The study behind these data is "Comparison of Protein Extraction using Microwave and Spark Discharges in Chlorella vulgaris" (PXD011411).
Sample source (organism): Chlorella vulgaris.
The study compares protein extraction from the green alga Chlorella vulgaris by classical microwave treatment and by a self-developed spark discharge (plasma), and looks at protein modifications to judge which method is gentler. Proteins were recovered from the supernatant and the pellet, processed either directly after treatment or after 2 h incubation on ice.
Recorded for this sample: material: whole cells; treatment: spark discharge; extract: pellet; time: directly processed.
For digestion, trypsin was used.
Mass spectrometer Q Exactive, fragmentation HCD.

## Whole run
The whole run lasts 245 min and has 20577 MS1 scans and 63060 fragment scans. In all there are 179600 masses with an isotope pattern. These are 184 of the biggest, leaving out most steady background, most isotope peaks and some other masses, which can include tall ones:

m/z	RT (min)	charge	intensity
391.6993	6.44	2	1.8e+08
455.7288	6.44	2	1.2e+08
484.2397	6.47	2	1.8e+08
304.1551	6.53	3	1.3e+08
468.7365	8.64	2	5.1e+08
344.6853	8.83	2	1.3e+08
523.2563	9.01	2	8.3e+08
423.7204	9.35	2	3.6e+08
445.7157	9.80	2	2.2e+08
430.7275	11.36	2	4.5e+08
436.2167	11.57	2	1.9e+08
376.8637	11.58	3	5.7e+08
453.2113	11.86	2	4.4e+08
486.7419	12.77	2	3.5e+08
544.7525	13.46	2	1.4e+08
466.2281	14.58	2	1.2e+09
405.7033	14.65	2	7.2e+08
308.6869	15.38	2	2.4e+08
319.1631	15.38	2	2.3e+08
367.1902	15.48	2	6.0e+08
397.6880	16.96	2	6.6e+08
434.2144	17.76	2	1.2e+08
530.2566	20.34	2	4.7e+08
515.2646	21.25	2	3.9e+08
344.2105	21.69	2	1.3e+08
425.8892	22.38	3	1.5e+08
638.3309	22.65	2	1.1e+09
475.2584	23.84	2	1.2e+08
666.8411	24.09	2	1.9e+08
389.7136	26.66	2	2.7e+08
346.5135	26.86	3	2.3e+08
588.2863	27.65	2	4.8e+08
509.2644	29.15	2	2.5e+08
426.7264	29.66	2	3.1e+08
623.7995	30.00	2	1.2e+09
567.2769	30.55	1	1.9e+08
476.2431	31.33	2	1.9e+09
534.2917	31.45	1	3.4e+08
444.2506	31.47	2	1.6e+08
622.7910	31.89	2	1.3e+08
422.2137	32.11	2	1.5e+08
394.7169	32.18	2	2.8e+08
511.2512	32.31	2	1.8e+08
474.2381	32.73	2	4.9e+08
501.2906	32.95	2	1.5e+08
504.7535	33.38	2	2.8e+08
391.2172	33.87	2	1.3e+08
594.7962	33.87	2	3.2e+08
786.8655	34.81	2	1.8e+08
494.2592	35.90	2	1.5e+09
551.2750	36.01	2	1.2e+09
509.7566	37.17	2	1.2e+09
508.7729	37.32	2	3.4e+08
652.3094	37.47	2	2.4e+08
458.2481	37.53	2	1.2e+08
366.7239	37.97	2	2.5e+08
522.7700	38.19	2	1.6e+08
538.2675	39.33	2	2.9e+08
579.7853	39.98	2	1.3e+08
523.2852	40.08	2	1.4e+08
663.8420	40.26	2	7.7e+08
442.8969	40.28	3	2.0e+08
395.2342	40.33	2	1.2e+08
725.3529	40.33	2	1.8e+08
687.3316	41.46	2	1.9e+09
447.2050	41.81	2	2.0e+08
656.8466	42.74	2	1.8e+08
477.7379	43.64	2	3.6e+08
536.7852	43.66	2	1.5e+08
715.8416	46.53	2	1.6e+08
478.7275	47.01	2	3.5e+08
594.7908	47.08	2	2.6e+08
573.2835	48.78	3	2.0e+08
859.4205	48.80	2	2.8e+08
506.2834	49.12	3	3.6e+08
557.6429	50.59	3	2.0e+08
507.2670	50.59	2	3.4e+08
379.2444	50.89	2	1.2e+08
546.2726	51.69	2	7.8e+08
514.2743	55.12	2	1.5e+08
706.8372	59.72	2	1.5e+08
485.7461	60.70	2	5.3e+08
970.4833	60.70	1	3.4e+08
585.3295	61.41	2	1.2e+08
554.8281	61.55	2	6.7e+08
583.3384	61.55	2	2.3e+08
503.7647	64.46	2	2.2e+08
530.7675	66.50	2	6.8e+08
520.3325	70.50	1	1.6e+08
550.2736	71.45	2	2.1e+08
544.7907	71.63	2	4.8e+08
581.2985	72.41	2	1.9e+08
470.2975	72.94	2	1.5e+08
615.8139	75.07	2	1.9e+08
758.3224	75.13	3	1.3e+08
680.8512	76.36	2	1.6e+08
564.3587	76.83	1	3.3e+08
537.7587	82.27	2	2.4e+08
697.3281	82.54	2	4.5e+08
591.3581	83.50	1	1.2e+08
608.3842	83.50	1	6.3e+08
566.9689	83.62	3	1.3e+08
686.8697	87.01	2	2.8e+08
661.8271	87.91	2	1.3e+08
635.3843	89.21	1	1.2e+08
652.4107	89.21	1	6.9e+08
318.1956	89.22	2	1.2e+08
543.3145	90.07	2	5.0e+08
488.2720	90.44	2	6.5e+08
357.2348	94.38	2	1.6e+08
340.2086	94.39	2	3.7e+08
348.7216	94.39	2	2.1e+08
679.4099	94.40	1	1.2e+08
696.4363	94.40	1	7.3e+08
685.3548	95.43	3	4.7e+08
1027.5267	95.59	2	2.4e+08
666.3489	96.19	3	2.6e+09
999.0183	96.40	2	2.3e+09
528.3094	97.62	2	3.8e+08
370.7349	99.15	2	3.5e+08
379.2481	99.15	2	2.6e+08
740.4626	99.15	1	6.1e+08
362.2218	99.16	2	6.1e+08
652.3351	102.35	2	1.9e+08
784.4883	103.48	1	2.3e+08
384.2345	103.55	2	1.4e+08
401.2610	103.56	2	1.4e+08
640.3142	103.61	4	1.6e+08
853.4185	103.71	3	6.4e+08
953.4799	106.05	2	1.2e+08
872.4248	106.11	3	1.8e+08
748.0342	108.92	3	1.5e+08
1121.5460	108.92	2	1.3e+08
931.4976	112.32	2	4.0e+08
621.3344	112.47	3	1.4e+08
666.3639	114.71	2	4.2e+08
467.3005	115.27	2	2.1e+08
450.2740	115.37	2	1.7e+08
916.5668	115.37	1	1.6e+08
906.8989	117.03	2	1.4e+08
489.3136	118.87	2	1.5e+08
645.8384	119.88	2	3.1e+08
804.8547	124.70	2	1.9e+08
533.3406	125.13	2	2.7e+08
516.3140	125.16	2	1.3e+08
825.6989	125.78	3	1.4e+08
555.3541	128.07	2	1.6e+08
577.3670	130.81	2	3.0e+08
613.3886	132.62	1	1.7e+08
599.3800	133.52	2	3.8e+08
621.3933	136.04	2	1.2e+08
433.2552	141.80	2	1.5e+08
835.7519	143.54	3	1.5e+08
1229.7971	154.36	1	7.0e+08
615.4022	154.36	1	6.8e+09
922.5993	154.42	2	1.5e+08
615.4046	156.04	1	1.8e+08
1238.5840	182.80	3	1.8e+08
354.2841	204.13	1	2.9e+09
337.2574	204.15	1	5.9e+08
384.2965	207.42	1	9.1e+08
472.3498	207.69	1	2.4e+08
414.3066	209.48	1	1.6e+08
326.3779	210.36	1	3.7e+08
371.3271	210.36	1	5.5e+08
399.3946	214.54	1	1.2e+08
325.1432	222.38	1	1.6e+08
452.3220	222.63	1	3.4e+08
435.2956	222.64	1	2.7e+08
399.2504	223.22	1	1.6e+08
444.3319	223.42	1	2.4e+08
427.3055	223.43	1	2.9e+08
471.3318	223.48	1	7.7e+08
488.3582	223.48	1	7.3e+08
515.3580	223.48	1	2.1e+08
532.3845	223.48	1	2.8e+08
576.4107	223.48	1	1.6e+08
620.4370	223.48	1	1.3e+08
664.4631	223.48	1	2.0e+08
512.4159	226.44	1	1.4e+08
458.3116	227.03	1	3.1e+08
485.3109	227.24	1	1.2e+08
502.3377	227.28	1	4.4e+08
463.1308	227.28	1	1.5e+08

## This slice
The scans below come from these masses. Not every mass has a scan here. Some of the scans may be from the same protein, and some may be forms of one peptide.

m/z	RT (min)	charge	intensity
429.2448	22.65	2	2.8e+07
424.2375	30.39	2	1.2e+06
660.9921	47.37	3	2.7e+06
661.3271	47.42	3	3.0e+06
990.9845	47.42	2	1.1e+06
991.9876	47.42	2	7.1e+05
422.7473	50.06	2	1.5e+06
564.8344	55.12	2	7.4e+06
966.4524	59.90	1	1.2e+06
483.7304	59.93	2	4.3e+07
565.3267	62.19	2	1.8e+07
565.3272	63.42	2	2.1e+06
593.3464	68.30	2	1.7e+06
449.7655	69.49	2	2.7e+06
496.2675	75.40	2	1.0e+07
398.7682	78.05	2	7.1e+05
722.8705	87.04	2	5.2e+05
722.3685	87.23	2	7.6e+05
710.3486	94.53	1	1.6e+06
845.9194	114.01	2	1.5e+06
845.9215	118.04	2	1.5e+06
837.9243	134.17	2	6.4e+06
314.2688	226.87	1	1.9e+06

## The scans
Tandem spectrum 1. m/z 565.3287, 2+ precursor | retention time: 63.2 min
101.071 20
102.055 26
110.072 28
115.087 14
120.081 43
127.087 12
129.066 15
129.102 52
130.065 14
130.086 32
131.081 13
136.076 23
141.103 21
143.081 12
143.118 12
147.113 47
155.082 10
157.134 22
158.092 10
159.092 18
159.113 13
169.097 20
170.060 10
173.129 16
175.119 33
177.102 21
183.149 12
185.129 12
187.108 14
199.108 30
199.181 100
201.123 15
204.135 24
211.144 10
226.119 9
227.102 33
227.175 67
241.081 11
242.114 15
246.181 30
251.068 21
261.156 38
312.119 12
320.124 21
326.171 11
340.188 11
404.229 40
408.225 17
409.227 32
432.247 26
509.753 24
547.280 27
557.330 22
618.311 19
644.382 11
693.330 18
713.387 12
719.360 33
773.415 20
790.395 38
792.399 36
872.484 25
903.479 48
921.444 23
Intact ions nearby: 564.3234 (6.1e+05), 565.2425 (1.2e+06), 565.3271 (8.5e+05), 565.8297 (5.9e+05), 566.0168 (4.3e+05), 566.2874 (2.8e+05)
Rank 1: ILLATAN[Deamidated]GEVK
ID confidence: near certain, 99%
Protein: Rieske domain-containing protein (D9Q98_004874, A0A9D4TN97)
Fragment matches: 199.181 [a2] | 227.175 [b2] | 129.102 [y1-18] | 903.479 [y9] | 147.113 [y1] | 790.395 [y8] | 719.360 [y7] | 130.086 [y1-17] | 246.181 [y2] | 102.055 [E immonium] | 432.247 [y4] | 618.311 [y6]

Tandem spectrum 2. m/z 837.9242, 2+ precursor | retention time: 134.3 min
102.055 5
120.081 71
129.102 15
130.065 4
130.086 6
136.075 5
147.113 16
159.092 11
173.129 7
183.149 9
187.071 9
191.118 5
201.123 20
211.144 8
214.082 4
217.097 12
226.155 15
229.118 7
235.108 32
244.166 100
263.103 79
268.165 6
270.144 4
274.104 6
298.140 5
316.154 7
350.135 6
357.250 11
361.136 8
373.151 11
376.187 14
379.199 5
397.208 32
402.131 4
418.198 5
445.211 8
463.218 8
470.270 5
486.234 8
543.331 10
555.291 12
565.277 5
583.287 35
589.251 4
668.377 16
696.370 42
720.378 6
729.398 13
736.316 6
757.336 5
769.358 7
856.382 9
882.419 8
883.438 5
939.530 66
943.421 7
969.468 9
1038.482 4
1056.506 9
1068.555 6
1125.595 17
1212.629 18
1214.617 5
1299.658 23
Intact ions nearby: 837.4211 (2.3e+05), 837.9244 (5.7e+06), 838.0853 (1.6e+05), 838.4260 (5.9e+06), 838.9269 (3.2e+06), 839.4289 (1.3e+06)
Rank 1: FDLSTGEPVGEWIPK
ID confidence: near certain, 99%
Protein: Rieske domain-containing protein (D9Q98_004874, A0A9D4TN97)
Fragment matches: 244.166 [y2] | 263.103 [b2] | 120.081 [F immonium] | 235.108 [a2] | 1299.658 [y12] | 201.123 [int. LS] | 1212.629 [y11] | 147.113 [y1] | 226.155 [y2-18] | 129.102 [y1-18] | 376.187 [b3] | 729.398 [y6] | 373.151 [int. GEW] | 357.250 [y3] | 159.092 [W immonium] | 543.331 [y4] | 183.149 [int. IP-28] | 187.071 [int. GE] | 445.211 [b4-18] | 463.218 [b4] | 211.144 [int. IP] | 486.234 [int. GEWI] | 229.118 [int. DL] | 173.129 [int. LS-28] | 130.086 [y1-17] | 102.055 [E immonium]

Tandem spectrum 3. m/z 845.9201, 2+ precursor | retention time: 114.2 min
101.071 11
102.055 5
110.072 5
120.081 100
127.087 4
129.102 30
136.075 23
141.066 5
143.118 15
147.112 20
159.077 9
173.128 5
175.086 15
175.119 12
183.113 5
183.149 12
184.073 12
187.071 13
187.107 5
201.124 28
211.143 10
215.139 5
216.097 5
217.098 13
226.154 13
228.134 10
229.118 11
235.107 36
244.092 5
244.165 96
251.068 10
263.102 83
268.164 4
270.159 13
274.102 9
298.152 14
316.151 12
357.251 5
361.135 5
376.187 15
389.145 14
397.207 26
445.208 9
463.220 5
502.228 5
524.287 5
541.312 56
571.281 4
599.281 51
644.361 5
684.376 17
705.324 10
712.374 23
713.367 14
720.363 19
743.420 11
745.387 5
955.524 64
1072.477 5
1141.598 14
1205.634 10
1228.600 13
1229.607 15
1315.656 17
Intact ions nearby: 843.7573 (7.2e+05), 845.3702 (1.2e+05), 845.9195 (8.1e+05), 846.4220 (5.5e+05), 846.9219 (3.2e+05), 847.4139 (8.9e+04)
Against scan 2, this peptide measures about 15.99 Da heavier. Shared peaks include scan 2's b2, b3, b4, y1, y2 and y3. Moved by the same mass: scan 2's y6 to 745.387, y11 to 1228.600, y12 to 1315.656.
Rank 1: FDLSTGEPVGEW[Oxidation]IPK
ID confidence: likely, 70%
Protein: Rieske domain-containing protein (D9Q98_004874, A0A9D4TN97), if the peptide is right
Fragment matches: 120.081 [F immonium] | 244.165 [y2] | 263.102 [b2] | 541.312 [y4-18] | 235.107 [a2] | 129.102 [y1-18] | 147.112 [y1] | 1315.656 [y12] | 1229.607 [y11 13C] | 376.187 [b3] | 389.145 [int. GEW[Oxidation]] | 1228.600 [y11] | 226.154 [y2-18] | 316.151 [int. DLS] | 445.208 [b4-18] | 357.251 [y3] | 745.387 [y6] | 102.055 [E immonium] | 502.228 [int. GEW[Oxidation]I] | 463.220 [b4]

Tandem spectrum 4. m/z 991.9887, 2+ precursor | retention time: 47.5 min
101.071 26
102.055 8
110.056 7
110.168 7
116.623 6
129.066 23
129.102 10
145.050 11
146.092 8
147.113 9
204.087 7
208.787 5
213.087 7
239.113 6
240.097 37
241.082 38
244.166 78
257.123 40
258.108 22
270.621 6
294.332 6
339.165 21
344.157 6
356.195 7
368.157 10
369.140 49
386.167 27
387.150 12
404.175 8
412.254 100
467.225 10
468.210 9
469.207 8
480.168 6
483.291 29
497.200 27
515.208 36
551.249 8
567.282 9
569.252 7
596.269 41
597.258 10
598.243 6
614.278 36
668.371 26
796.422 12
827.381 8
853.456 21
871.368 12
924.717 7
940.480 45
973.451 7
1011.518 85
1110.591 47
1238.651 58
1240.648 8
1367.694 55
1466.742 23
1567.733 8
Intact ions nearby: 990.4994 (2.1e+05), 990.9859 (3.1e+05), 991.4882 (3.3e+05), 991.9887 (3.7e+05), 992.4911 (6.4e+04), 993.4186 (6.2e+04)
Rank 1: EEQQVEGAVASGGAGQAPAPK picked at isotope +2
ID confidence: very likely, 95%
Protein: Uncharacterized protein (D9Q98_009013, A0A9D4YTR0)
Fragment matches: 412.254 [y4] | 1011.518 [y12] | 244.166 [y2] | 1238.651 [y15] | 1367.694 [y16] | 369.140 [b3-18] | 1110.591 [y13] | 940.480 [y11] | 596.269 [b5-18] | 257.123 [int. QQ] | 241.082 [b2-18] | 240.097 [int. EQ-18] | 515.208 [b4] | 614.278 [b5] | 483.291 [y5] | 386.167 [int. EQQ] | 497.200 [b4-18] | 668.371 [y7] | 101.071 [Q immonium] | 129.066 [int. GA] | 1466.742 [y17] | 258.108 [int. EQ] | 853.456 [y10] | 871.368 [b8] | 387.150 [b3] | 796.422 [y9] | 368.157 [int. EQQ-18] | 129.102 [y1-18] | 597.258 [b5-17] | 147.113 [y1] | 102.055 [a1]

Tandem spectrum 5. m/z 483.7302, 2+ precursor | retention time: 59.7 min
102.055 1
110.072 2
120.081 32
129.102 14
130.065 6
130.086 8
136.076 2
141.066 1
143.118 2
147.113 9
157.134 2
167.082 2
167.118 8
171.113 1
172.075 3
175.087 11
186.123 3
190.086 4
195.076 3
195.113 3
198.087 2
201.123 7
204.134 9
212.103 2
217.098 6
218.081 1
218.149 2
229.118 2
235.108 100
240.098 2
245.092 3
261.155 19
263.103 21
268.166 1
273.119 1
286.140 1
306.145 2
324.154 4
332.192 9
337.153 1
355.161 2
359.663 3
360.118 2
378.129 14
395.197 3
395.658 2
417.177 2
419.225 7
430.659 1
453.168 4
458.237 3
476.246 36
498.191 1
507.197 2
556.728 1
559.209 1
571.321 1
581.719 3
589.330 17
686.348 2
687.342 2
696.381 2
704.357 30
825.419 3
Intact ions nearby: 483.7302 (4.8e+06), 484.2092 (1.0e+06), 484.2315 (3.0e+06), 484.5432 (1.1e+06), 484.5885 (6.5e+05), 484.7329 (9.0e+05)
Rank 1: DFDLGSAGGK
ID confidence: near certain, 99%
Protein: Rieske domain-containing protein (D9Q98_004874, A0A9D4TN97)
Fragment matches: 235.108 [a2] | 476.246 [y6] | 120.081 [F immonium] | 704.357 [y8] | 263.103 [b2] | 261.155 [y3] | 589.330 [y7] | 129.102 [y1-18] | 378.129 [b3] | 332.192 [y4] | 147.113 [y1] | 204.134 [y2] | 130.086 [y1-17] | 419.225 [y5] | 201.123 [int. DL-28] | 245.092 [b2-18] | 186.123 [y2-18] | 458.237 [y6-18] | 686.348 [y8-18] | 229.118 [int. DL] | 143.118 [int. LG-28] | 360.118 [b3-18] | 286.140 [int. DLG] | 273.119 [int. GSAG] | 571.321 [y7-18] | 171.113 [int. LG]

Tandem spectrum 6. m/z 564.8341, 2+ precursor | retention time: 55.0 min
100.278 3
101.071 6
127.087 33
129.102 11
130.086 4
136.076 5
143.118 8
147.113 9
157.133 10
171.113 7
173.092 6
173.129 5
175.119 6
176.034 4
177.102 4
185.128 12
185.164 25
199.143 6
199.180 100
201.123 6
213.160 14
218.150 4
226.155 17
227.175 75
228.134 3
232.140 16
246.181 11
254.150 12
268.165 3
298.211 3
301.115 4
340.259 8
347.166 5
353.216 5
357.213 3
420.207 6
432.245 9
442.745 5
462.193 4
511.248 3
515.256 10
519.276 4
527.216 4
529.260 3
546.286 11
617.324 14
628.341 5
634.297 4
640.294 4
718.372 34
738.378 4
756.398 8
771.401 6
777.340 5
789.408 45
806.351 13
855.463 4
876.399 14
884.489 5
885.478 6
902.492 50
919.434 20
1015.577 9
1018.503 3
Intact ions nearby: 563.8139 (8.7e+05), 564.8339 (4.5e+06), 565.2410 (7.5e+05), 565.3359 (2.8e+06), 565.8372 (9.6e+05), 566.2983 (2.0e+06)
Against scan 1, the neutral mass is about 0.99 Da lighter. Recurring here: that scan's b2, y1, y2 and y4. Shifted by that mass: that scan's y6 to 617.324, y7 to 718.372, y8 to 789.408, y9 to 902.492.
Rank 1: ILLATANGEVK
ID confidence: near certain, 99%
Protein: Rieske domain-containing protein (D9Q98_004874, A0A9D4TN97)
Fragment matches: 199.180 [a2] | 227.175 [b2] | 902.492 [y9] | 789.408 [y8] | 718.372 [y7] | 617.324 [y6] | 185.128 [int. LA] | 546.286 [y5] | 129.102 [y1-18] | 246.181 [y2] | 157.133 [int. LA-28] | 147.113 [y1] | 1015.577 [y10] | 432.245 [y4] | 340.259 [b3] | 771.401 [y8-18] | 173.092 [int. AT] | 442.745 [y9-18(2+)] | 884.489 [y9-18] | 130.086 [y1-17] | 301.115 [int. NGE] | 529.260 [y5-17] | 298.211 [int. LLA] | 357.213 [y3-18]

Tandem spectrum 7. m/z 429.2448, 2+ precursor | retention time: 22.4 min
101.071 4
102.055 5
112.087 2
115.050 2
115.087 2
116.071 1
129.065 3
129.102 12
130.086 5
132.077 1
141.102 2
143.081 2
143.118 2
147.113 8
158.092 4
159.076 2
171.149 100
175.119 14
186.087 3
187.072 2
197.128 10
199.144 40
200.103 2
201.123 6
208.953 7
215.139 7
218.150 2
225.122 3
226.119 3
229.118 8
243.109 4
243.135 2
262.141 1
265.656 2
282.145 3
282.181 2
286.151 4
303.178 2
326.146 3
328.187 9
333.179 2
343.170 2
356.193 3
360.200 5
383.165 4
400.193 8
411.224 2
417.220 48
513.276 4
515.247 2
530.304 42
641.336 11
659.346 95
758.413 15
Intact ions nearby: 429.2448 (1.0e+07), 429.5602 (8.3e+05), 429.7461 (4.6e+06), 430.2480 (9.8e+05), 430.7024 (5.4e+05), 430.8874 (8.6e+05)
Rank 1: VVEIGGQR
ID confidence: near certain, 99%
Protein: Rieske domain-containing protein (D9Q98_004874, A0A9D4TN97)
Fragment matches: 171.149 [a2] | 659.346 [y6] | 417.220 [y4] | 530.304 [y5] | 199.144 [b2] | 758.413 [y7] | 175.119 [y1] | 641.336 [y6-18] | 328.187 [b3] | 229.118 [int. VE] | 400.193 [y4-17] | 215.139 [int. EI-28] | 201.123 [int. VE-28] | 102.055 [E immonium] | 360.200 [y3] | 158.092 [y1-17] | 286.151 [y2-17] | 101.071 [Q immonium] | 243.109 [int. GGQ] | 513.276 [y5-17] | 186.087 [int. GQ] | 225.122 [int. EI-18] | 356.193 [int. IGGQ] | 303.178 [y2] | 115.050 [int. GG] | 343.170 [y3-17] | 243.135 [int. EI] | 112.087 [R-17 immonium] | 265.656 [y5(2+)]

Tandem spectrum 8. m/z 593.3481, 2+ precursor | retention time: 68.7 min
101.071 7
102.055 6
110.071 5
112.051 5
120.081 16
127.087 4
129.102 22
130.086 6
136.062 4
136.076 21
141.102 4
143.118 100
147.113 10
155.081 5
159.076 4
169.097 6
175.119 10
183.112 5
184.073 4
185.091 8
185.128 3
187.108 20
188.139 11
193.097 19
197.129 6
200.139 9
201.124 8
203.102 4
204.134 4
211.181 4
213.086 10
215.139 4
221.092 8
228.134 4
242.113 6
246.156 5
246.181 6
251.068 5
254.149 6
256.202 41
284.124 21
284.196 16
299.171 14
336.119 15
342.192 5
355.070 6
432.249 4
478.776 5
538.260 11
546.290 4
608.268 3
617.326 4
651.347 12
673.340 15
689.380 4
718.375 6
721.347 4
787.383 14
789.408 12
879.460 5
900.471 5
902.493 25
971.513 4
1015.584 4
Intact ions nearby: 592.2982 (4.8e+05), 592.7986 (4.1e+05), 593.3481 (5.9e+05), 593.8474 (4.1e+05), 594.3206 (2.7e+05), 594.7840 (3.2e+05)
Relative to scan 6, the neutral mass is about 57.03 Da heavier. Recurring here: scan 6's y2, y4, y5, y6, y7, y8, y9 and y10. Moved by the same mass: that scan's b2 to 284.196.
Rank 1: [Carbamidomethyl]-ILLATANGEVK
ID confidence: very likely, 85%
Protein: Rieske domain-containing protein (D9Q98_004874, A0A9D4TN97)
Fragment matches: 143.118 [a1] | 256.202 [a2] | 902.493 [y9] | 129.102 [y1-18] | 284.196 [b2] | 789.408 [y8] | 147.113 [y1] | 130.086 [y1-17] | 718.375 [y7] | 102.055 [E immonium] | 246.181 [y2] | 546.290 [y5] | 1015.584 [y10] | 432.249 [y4] | 617.326 [y6]

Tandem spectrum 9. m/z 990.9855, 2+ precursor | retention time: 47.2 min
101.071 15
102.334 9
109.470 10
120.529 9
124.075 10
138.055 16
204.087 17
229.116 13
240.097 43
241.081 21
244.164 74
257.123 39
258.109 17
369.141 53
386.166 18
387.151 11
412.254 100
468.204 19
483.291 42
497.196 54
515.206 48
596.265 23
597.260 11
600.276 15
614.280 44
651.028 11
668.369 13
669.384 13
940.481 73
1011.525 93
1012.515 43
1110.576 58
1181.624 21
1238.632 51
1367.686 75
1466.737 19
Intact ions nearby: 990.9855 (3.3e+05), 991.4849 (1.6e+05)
Rank 1: EEQQVEGAVASGGAGQAPAPK
ID confidence: near certain, 98%
Protein: Uncharacterized protein (D9Q98_009013, A0A9D4YTR0)
Fragment matches: 412.254 [y4] | 1011.525 [y12] | 1367.686 [y16] | 244.164 [y2] | 940.481 [y11] | 1110.576 [y13] | 497.196 [b4-18] | 369.141 [b3-18] | 1238.632 [y15] | 515.206 [b4] | 614.280 [b5] | 240.097 [int. EQ-18] | 483.291 [y5] | 257.123 [int. QQ] | 596.265 [b5-18] | 241.081 [b2-18] | 1181.624 [y14] | 1466.737 [y17] | 386.166 [int. EQQ] | 258.109 [int. EQ] | 101.071 [Q immonium] | 229.116 [int. VE] | 668.369 [y7] | 387.151 [b3]

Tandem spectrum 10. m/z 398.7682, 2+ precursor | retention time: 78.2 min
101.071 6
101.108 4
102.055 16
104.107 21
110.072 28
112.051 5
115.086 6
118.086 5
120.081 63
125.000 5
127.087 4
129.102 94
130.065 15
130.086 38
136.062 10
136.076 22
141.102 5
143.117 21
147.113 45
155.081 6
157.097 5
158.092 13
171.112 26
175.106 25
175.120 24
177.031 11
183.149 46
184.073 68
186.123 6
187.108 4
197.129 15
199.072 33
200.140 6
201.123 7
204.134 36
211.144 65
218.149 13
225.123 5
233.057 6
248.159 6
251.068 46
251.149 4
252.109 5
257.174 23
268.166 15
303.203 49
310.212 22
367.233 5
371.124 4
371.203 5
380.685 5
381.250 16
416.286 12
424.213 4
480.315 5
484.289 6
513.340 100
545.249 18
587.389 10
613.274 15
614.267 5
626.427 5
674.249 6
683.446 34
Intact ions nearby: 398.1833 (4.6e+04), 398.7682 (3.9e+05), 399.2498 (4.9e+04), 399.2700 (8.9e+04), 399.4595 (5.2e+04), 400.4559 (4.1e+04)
Rank 1: LGLPLVGK
ID confidence: near certain, 99%
Protein: Rieske domain-containing protein (D9Q98_004874, A0A9D4TN97)
Fragment matches: 513.340 [y5] | 129.102 [y1-18] | 303.203 [y3] | 147.113 [y1] | 130.086 [y1-17] | 204.134 [y2] | 683.446 [y7] | 171.112 [b2] | 257.174 [y5(2+)] | 310.212 [int. PLV] | 143.117 [a2] | 381.250 [b4] | 268.166 [int. GLP] | 416.286 [y4] | 186.123 [y2-18] | 367.233 [int. PLVG] | 626.427 [y6] | 101.108 [K immonium] | 187.108 [y2-17]

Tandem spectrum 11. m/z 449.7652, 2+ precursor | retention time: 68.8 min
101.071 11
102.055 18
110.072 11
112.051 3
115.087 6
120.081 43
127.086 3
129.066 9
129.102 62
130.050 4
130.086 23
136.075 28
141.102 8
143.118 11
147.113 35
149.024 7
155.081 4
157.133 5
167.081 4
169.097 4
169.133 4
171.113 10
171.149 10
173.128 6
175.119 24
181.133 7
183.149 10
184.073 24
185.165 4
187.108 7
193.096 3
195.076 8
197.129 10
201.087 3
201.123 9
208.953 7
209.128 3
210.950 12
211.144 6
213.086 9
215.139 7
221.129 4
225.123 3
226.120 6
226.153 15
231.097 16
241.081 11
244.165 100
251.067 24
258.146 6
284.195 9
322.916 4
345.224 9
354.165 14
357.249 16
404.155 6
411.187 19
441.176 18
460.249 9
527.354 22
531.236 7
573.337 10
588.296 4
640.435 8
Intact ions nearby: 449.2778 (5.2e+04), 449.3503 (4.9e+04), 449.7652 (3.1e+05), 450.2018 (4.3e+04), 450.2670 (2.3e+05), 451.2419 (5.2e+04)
Rank 1: EELGLIPK
ID confidence: near certain, 99%
Protein: Uncharacterized protein (D9Q98_009013, A0A9D4YTR0)
Fragment matches: 244.165 [y2] | 129.102 [y1-18] | 147.113 [y1] | 130.086 [y1-17] | 527.354 [y5] | 411.187 [b4-18] | 102.055 [a1] | 231.097 [a2] | 357.249 [y3] | 226.153 [y2-18] | 354.165 [b3-18] | 241.081 [b2-18] | 284.195 [int. LGL] | 640.435 [y6]

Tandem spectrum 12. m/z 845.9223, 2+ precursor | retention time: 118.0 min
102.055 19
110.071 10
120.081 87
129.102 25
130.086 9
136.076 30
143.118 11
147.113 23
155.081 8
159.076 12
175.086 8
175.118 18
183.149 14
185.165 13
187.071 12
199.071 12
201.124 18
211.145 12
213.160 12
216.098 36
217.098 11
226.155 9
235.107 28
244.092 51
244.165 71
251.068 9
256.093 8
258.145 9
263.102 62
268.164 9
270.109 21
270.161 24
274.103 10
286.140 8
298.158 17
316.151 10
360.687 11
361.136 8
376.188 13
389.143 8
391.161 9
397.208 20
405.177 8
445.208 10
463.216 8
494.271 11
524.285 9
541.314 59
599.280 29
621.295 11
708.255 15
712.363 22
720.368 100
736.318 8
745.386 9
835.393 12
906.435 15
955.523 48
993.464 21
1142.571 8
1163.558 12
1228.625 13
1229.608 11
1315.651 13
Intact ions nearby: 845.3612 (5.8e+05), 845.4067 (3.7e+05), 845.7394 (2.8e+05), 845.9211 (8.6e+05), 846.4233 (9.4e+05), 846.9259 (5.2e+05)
Against scan 2, the neutral mass is about 16.00 Da heavier. Shared peaks include scan 2's b2, b3, b4, y1 and y2. Shifted by that mass: scan 2's y6 to 745.386, y11 to 1228.625, y12 to 1315.651.
Rank 1: FDLSTGEPVGEW[Oxidation]IPK
ID confidence: likely, 70%
Protein: Rieske domain-containing protein (D9Q98_004874, A0A9D4TN97), if the peptide is right
Fragment matches: 120.081 [F immonium] | 244.165 [y2] | 263.102 [b2] | 541.314 [y4-18] | 235.107 [a2] | 129.102 [y1-18] | 147.113 [y1] | 102.055 [E immonium] | 1315.651 [y12] | 376.188 [b3] | 1228.625 [y11] | 445.208 [b4-18] | 316.151 [int. DLS] | 226.155 [y2-18] | 745.386 [y6] | 130.086 [y1-17] | 463.216 [b4] | 389.143 [int. GEW[Oxidation]] | 286.140 [int. VGE]

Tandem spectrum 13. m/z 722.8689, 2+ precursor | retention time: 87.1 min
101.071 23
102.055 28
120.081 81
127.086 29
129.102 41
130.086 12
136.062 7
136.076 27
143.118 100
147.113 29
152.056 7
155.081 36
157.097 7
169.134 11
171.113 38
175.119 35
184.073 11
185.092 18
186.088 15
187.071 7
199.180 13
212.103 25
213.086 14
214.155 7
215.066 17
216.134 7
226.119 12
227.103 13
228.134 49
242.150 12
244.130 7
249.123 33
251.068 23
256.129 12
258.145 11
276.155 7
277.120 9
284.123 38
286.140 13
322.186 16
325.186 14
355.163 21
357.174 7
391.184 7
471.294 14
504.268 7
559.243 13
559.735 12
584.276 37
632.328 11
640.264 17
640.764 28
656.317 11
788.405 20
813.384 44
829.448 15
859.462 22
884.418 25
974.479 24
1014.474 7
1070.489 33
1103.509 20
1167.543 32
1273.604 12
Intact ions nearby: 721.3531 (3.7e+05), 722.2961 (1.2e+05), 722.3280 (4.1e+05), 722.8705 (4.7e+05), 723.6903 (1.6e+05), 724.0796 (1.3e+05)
Rank 1: GIGLEDAGVQLDEK picked at isotope +1
ID confidence: near certain, 99%
Protein: Glutathione-disulfide reductase (D9Q98_008184, A0A9D4TG87)
Fragment matches: 143.118 [a2] | 228.134 [b3] | 129.102 [y1-18] | 171.113 [b2] | 147.113 [y1] | 102.055 [E immonium] | 974.479 [y9] | 101.071 [Q immonium] | 859.462 [y8] | 788.405 [y7] | 1103.509 [y10] | 130.086 [y1-17] | 1273.604 [y12] | 632.328 [y5] | 258.145 [y2-18] | 656.317 [b7] | 391.184 [y3] | 357.174 [int. QLD] | 504.268 [y4] | 276.155 [y2]

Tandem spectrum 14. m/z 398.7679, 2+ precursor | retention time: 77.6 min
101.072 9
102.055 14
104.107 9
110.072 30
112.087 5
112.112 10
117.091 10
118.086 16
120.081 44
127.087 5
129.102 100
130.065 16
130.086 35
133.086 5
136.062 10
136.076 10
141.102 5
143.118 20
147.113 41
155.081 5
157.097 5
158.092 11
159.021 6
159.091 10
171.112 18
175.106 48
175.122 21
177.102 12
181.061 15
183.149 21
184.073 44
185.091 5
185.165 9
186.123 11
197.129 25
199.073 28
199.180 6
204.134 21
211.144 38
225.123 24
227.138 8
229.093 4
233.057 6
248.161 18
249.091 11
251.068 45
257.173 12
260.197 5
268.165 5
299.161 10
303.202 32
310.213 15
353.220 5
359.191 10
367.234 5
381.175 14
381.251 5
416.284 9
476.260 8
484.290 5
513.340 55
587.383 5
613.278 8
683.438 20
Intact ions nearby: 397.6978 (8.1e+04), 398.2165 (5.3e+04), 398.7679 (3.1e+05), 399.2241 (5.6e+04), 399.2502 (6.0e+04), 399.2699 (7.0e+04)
The same precursor as scan 10. The peaks in common include scan 10's b4, y1, y2, y3, y4, y5, y5(2+) and y7.
Rank 1: LGLPLVGK
ID confidence: near certain, 99%
Protein: Rieske domain-containing protein (D9Q98_004874, A0A9D4TN97)
Fragment matches: 129.102 [y1-18] | 513.340 [y5] | 147.113 [y1] | 130.086 [y1-17] | 303.202 [y3] | 204.134 [y2] | 683.438 [y7] | 143.118 [a2] | 171.112 [b2] | 310.213 [int. PLV] | 257.173 [y5(2+)] | 186.123 [y2-18] | 416.284 [y4] | 381.251 [b4] | 268.165 [int. GLP] | 367.234 [int. PLVG]

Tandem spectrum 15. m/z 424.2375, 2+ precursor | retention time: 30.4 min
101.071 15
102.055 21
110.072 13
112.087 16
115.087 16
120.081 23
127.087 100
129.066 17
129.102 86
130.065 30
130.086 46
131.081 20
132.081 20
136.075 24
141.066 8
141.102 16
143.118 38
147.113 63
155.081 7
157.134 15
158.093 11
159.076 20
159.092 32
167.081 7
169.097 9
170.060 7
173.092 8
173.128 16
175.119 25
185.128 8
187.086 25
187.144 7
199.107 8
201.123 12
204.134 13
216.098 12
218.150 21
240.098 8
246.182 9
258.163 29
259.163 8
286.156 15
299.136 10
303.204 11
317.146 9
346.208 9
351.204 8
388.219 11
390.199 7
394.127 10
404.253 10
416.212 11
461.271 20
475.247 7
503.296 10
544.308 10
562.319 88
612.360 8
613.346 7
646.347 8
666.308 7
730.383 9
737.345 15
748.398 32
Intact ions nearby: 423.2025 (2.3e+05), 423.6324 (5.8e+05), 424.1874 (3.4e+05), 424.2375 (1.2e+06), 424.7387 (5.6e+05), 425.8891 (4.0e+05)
Rank 1: VWTGTGVK
ID confidence: near certain, 99%
Protein: Rieske domain-containing protein (D9Q98_004874, A0A9D4TN97)
Fragment matches: 562.319 [y6] | 129.102 [y1-18] | 147.113 [y1] | 130.086 [y1-17] | 159.092 [W immonium] | 748.398 [y7] | 258.163 [a2] | 461.271 [y5] | 286.156 [b2] | 216.098 [int. GTG] | 303.204 [y3] | 404.253 [y4] | 544.308 [y6-18] | 730.383 [y7-18] | 317.146 [int. TGTG] | 246.182 [y2]

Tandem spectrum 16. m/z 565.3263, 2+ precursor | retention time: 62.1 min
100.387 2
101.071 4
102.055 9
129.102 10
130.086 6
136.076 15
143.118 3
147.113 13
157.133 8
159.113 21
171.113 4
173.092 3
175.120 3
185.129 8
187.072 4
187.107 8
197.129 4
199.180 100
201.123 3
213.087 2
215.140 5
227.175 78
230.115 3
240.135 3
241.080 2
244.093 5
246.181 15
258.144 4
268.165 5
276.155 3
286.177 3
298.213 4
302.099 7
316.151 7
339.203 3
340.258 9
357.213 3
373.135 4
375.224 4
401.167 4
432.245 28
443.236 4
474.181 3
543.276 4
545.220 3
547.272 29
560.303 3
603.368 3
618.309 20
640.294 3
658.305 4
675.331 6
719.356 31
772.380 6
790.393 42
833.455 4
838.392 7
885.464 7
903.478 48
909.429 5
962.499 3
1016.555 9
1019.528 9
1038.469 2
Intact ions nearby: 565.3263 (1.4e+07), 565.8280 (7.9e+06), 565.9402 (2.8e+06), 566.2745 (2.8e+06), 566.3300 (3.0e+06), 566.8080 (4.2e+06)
The same precursor as scan 1. Shared peaks include that scan's b2, y1, y2, y4, y6, y7, y8 and y9.
Rank 1: ILLATAN[Deamidated]GEVK
ID confidence: near certain, 99%
Protein: Rieske domain-containing protein (D9Q98_004874, A0A9D4TN97)
Fragment matches: 199.180 [a2] | 227.175 [b2] | 903.478 [y9] | 790.393 [y8] | 719.356 [y7] | 547.272 [y5] | 432.245 [y4] | 618.309 [y6] | 246.181 [y2] | 147.113 [y1] | 129.102 [y1-18] | 340.258 [b3] | 102.055 [E immonium] | 1016.555 [y10] | 157.133 [int. LA-28] | 185.129 [int. LA] | 302.099 [int. N[Deamidated]GE] | 885.464 [y9-18] | 772.380 [y8-18] | 130.086 [y1-17] | 268.165 [int. LAT-18] | 244.093 [int. AN[Deamidated]G] | 375.224 [y3] | 401.167 [int. N[Deamidated]GEV] | 373.135 [int. AN[Deamidated]GE] | 298.213 [int. LLA] | 187.072 [int. AN[Deamidated]] | 443.236 [y9-18(2+)] | 357.213 [y3-18] | 286.177 [int. LAT] | 173.092 [int. AT]

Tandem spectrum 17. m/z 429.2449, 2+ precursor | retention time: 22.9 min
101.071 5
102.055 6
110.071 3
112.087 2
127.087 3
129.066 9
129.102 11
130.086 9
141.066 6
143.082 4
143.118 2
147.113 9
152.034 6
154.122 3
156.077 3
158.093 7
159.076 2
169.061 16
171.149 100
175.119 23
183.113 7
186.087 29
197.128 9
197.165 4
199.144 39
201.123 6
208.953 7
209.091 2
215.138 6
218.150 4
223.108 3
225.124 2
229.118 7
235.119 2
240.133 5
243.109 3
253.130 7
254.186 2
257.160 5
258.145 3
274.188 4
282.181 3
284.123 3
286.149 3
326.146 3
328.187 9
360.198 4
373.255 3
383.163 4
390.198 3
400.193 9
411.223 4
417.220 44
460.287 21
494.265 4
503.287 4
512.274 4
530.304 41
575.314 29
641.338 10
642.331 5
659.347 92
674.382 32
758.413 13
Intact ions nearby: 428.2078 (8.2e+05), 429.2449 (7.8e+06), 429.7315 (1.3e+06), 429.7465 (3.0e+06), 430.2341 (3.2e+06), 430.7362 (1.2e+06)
Same precursor as scan 7. Recurring here: that scan's b2, b3, y1, y3, y4, y5, y6 and y7.
Rank 1: VVEIGGQR
ID confidence: near certain, 99%
Protein: Rieske domain-containing protein (D9Q98_004874, A0A9D4TN97)
Fragment matches: 171.149 [a2] | 659.347 [y6] | 417.220 [y4] | 530.304 [y5] | 199.144 [b2] | 186.087 [int. GQ] | 175.119 [y1] | 758.413 [y7] | 641.338 [y6-18] | 328.187 [b3] | 400.193 [y4-17] | 229.118 [int. VE] | 158.093 [y1-17] | 102.055 [E immonium] | 201.123 [int. VE-28] | 101.071 [Q immonium] | 360.198 [y3] | 286.149 [y2-17] | 243.109 [int. GGQ] | 112.087 [R-17 immonium]

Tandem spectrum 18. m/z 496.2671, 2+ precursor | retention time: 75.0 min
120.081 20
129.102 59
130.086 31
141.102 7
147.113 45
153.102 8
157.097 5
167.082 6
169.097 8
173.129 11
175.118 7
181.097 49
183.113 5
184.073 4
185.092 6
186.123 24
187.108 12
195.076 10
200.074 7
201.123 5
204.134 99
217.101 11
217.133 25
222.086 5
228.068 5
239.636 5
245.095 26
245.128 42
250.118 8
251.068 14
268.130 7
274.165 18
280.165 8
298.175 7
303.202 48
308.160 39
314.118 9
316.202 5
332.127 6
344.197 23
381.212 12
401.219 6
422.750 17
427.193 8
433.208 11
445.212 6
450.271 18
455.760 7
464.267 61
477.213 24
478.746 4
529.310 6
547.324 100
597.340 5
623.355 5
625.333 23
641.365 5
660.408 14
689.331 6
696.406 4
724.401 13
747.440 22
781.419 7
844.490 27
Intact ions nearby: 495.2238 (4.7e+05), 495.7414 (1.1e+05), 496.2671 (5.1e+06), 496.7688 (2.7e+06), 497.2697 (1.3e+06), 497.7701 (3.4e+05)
Rank 1: M[Oxidation]PSLPFVGK
ID confidence: near certain, 99%
Protein: Rieske domain-containing protein (D9Q98_004874, A0A9D4TN97)
Fragment matches: 547.324 [y5] | 204.134 [y2] | 464.267 [parent-64(2+)] | 129.102 [y1-18] | 181.097 [b2-64] | 303.202 [y3] | 147.113 [y1] | 245.128 [int. PF] | 130.086 [y1-17] | 844.490 [y8] | 245.095 [b2] | 217.133 [int. PF-28] | 186.123 [y2-18] | 625.333 [b6-64] | 344.197 [int. PFV] | 747.440 [y7] | 120.081 [F immonium] | 274.165 [y5(2+)] | 450.271 [y4] | 422.750 [y8(2+)] | 660.408 [y6] | 724.401 [b7-64] | 381.212 [b4-64] | 187.108 [y2-17] | 173.129 [int. SL-28] | 217.101 [a2] | 314.118 [b3-18] | 280.165 [int. PSL-18] | 268.130 [b3-64] | 298.175 [int. PSL] | 781.419 [b8-64] | 167.082 [int. PS-18] | 445.212 [b4] | 689.331 [b6] | 185.092 [int. PS] | 332.127 [b3] | 401.219 [int. PFVG] | 201.123 [int. SL] | 157.097 [int. VG] | 183.113 [int. SL-18] | 641.365 [int. PSLPFV]

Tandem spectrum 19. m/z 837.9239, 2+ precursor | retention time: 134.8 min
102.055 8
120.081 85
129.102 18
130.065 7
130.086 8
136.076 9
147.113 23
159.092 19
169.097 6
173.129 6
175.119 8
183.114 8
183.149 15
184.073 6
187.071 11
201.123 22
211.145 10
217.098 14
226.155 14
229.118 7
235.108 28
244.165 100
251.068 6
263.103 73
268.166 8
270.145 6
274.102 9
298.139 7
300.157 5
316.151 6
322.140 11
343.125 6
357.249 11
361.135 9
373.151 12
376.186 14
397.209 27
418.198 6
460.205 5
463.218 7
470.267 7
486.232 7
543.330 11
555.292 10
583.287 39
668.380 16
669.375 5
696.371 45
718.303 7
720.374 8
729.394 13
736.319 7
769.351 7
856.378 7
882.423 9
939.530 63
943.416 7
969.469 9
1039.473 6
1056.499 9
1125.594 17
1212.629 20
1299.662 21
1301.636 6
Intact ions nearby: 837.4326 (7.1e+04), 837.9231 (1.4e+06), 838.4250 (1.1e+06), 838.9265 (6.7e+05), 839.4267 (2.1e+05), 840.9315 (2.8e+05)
The same precursor as scan 2. The peaks in common include scan 2's b4, y1, y2, y3, y4, y6, y11 and y12.
Rank 1: FDLSTGEPVGEWIPK
ID confidence: near certain, 99%
Protein: Rieske domain-containing protein (D9Q98_004874, A0A9D4TN97)
Fragment matches: 244.165 [y2] | 120.081 [F immonium] | 263.103 [b2] | 235.108 [a2] | 147.113 [y1] | 201.123 [int. LS] | 1299.662 [y12] | 1212.629 [y11] | 159.092 [W immonium] | 129.102 [y1-18] | 183.149 [int. IP-28] | 376.186 [b3] | 226.155 [y2-18] | 729.394 [y6] | 373.151 [int. GEW] | 187.071 [int. GE] | 357.249 [y3] | 543.330 [y4] | 211.145 [int. IP] | 130.086 [y1-17] | 102.055 [E immonium] | 183.114 [int. LS-18] | 486.232 [int. GEWI] | 463.218 [b4] | 229.118 [int. DL] | 298.139 [int. DLS-18] | 173.129 [int. LS-28] | 316.151 [int. DLS]

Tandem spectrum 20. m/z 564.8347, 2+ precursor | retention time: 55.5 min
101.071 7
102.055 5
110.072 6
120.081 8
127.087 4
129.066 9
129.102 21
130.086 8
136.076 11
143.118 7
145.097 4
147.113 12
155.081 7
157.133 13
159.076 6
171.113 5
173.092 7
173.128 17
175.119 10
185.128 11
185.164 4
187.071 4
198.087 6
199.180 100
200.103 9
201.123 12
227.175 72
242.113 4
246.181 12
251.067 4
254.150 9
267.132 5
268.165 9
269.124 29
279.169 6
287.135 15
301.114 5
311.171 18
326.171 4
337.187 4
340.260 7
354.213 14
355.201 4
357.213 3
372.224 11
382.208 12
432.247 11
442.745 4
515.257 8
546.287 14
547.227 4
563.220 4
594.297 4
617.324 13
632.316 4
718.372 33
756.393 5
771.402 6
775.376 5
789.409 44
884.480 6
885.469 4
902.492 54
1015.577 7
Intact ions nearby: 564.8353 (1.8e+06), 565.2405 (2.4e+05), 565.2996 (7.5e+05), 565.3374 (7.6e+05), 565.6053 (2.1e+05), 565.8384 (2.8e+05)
Same precursor as scan 6. The peaks in common include that scan's y2, y4, y5, y6, y7, y8, y9 and y10.
Rank 1: ILLATANGEVK
ID confidence: near certain, 99%
Protein: Rieske domain-containing protein (D9Q98_004874, A0A9D4TN97)
Fragment matches: 199.180 [a2] | 227.175 [b2] | 902.492 [y9] | 789.409 [y8] | 718.372 [y7] | 269.124 [int. TAN-18] | 129.102 [y1-18] | 287.135 [int. TAN] | 546.287 [y5] | 617.324 [y6] | 157.133 [int. LA-28] | 147.113 [y1] | 246.181 [y2] | 432.247 [y4] | 185.128 [int. LA] | 130.086 [y1-17] | 1015.577 [y10] | 173.092 [int. AT] | 340.260 [b3] | 155.081 [int. AT-18] | 771.402 [y8-18] | 884.480 [y9-18] | 159.076 [int. GE-28] | 102.055 [E immonium] | 301.114 [int. NGE] | 187.071 [int. GE] | 885.469 [y9-17] | 145.097 [int. AT-28] | 442.745 [y9-18(2+)] | 357.213 [y3-18]

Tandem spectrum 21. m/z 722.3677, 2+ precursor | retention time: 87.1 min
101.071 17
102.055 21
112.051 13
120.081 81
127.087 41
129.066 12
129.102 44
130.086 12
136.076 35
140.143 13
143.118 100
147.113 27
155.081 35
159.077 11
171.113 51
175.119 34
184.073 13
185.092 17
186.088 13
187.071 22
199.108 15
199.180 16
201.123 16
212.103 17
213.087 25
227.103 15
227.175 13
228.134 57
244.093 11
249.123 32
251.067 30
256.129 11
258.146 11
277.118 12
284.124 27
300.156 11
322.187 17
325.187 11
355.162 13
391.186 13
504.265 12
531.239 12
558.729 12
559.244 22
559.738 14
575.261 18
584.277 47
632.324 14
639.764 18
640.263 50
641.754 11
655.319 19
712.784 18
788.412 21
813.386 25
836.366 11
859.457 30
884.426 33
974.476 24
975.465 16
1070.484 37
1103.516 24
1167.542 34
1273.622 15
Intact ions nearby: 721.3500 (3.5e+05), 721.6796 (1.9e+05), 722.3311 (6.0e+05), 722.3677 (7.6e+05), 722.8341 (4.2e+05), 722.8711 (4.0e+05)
Rank 1: GIGLEDAGVQLDEK
ID confidence: near certain, 99%
Protein: Glutathione-disulfide reductase (D9Q98_008184, A0A9D4TG87)
Fragment matches: 143.118 [a2] | 228.134 [b3] | 171.113 [b2] | 129.102 [y1-18] | 859.457 [y8] | 147.113 [y1] | 1103.516 [y10] | 974.476 [y9] | 788.412 [y7] | 102.055 [E immonium] | 101.071 [Q immonium] | 1273.622 [y12] | 632.324 [y5] | 391.186 [y3] | 504.265 [y4] | 130.086 [y1-17] | 300.156 [int. GLE] | 244.093 [int. DAG] | 258.146 [y2-18]
Probably co-isolated: FEPGEAGTGFEFR (2+), giving 175.119 [y1] | 277.118 [b2] | 322.187 [y2] | 655.319 [y5] | 813.386 [y7] | 884.426 [y8] | 1070.484 [y10] | 1167.542 [y11]

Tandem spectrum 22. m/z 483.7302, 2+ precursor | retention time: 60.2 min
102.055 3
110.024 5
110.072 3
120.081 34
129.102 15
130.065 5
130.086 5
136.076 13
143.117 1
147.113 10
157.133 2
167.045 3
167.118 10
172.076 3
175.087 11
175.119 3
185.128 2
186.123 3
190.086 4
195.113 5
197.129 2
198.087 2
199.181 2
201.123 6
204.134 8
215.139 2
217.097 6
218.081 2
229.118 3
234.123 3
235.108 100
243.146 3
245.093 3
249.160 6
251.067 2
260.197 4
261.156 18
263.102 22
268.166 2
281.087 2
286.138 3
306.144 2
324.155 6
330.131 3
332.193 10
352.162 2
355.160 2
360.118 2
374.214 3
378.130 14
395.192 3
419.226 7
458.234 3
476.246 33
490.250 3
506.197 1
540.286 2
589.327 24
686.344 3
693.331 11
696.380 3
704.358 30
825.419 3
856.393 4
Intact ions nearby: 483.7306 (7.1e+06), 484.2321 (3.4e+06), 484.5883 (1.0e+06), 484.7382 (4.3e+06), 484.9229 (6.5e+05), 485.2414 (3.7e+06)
Same precursor as scan 5. Shared peaks include scan 5's y1, y2, y3, y4, y5, y6, y7 and y8.
Rank 1: DFDLGSAGGK
ID confidence: near certain, 99%
Protein: Rieske domain-containing protein (D9Q98_004874, A0A9D4TN97)
Fragment matches: 235.108 [a2] | 120.081 [F immonium] | 476.246 [y6] | 704.358 [y8] | 589.327 [y7] | 263.102 [b2] | 261.156 [y3] | 129.102 [y1-18] | 378.130 [b3] | 332.193 [y4] | 147.113 [y1] | 204.134 [y2] | 419.226 [y5] | 201.123 [int. DL-28] | 130.086 [y1-17] | 686.344 [y8-18] | 186.123 [y2-18] | 243.146 [y3-18] | 458.234 [y6-18] | 245.093 [b2-18] | 286.138 [int. DLG] | 229.118 [int. DL] | 360.118 [b3-18]

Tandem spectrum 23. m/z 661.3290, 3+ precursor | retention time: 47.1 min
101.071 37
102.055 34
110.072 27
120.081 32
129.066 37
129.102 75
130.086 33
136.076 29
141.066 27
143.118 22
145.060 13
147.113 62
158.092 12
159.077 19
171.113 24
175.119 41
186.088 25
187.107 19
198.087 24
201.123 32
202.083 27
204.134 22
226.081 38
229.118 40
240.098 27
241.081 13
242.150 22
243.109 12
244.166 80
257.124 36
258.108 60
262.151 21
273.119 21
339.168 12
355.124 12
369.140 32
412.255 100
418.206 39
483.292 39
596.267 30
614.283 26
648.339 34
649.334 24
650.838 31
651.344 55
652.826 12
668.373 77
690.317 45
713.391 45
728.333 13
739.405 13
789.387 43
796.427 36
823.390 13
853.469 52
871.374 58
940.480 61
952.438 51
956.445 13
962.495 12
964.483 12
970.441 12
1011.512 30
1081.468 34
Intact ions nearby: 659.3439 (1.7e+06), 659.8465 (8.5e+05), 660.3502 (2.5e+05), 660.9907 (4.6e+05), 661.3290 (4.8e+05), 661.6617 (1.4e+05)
Rank 1: EEQQVEGAVASGGAGQAPAPK picked at isotope +1
ID confidence: near certain, 98%
Protein: Uncharacterized protein (D9Q98_009013, A0A9D4YTR0)
Fragment matches: 412.255 [y4] | 244.166 [y2] | 668.373 [y7] | 129.102 [y1-18] | 147.113 [y1] | 940.480 [y11] | 258.108 [int. EQ] | 871.374 [b8] | 651.344 [y7-17] | 853.469 [y10] | 952.438 [b9-18] | 789.387 [y18-17(2+)] | 229.118 [int. VE] | 483.292 [y5] | 129.066 [int. GA] | 101.071 [Q immonium] | 257.124 [int. QQ] | 796.427 [y9] | 102.055 [a1] | 130.086 [y1-17] | 369.140 [b3-18] | 201.123 [int. VE-28] | 1011.512 [y12] | 596.267 [b5-18] | 240.098 [int. EQ-18] | 141.066 [int. AS-18] | 202.083 [int. SGG] | 614.283 [b5] | 186.088 [int. GQ] | 171.113 [int. AV] | 242.150 [y5(2+)] | 143.118 [int. AV-28] | 273.119 [int. ASGG] | 159.077 [int. AS] | 739.405 [y8] | 145.060 [int. SG] | 241.081 [b2-18] | 158.092 [int. GQ-28] | 243.109 [int. GGAG] | 970.441 [b9]

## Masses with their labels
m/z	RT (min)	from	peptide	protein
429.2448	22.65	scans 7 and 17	VVEIGGQR	Rieske domain-containing protein (A0A9D4TN97)
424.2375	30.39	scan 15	VWTGTGVK	Rieske domain-containing protein (A0A9D4TN97)
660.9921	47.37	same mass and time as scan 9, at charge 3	EEQQVEGAVASGGAGQAPAPK	Uncharacterized protein (A0A9D4YTR0)
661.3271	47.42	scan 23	EEQQVEGAVASGGAGQAPAPK picked at isotope +1	Uncharacterized protein (A0A9D4YTR0)
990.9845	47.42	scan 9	EEQQVEGAVASGGAGQAPAPK	Uncharacterized protein (A0A9D4YTR0)
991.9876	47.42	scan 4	EEQQVEGAVASGGAGQAPAPK picked at isotope +2	Uncharacterized protein (A0A9D4YTR0)
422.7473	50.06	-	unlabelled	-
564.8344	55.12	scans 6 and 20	ILLATANGEVK	Rieske domain-containing protein (A0A9D4TN97)
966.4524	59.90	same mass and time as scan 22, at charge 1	DFDLGSAGGK	Rieske domain-containing protein (A0A9D4TN97)
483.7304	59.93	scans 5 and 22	DFDLGSAGGK	Rieske domain-containing protein (A0A9D4TN97)
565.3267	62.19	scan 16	ILLATAN[Deamidated]GEVK	Rieske domain-containing protein (A0A9D4TN97)
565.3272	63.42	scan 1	ILLATAN[Deamidated]GEVK	Rieske domain-containing protein (A0A9D4TN97)
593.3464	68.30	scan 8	[Carbamidomethyl]-ILLATANGEVK	Rieske domain-containing protein (A0A9D4TN97)
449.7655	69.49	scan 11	EELGLIPK	Uncharacterized protein (A0A9D4YTR0)
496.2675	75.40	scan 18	M[Oxidation]PSLPFVGK	Rieske domain-containing protein (A0A9D4TN97)
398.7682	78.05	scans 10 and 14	LGLPLVGK	Rieske domain-containing protein (A0A9D4TN97)
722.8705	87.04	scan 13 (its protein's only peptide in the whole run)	GIGLEDAGVQLDEK picked at isotope +1	Glutathione-disulfide reductase (A0A9D4TG87) (rests on one peptide)
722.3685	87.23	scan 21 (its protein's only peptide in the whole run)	GIGLEDAGVQLDEK	Glutathione-disulfide reductase (A0A9D4TG87) (rests on one peptide)
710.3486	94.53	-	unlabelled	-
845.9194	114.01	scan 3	FDLSTGEPVGEW[Oxidation]IPK (uncertain)	Rieske domain-containing protein (A0A9D4TN97), if the peptide is right
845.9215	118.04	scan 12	FDLSTGEPVGEW[Oxidation]IPK (uncertain)	Rieske domain-containing protein (A0A9D4TN97), if the peptide is right
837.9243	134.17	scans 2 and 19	FDLSTGEPVGEWIPK	Rieske domain-containing protein (A0A9D4TN97)
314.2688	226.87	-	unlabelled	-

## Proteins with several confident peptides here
- Scans 1, 2, 5, 6, 7, 8, 10, 14, 15, 16, 17, 18, 19, 20 and 22: 7 peptides of Rieske domain-containing protein (D9Q98_004874, A0A9D4TN97). These scans cover residues 28-45, 47-65, 74-81 and 103-126 of its 151 residues. Scans 3 and 12 may belong here too.
- Scans 4, 9, 11 and 23: 2 peptides of Uncharacterized protein (D9Q98_009013, A0A9D4YTR0). These scans cover residues 115-122 and 141-161 of its 161 residues.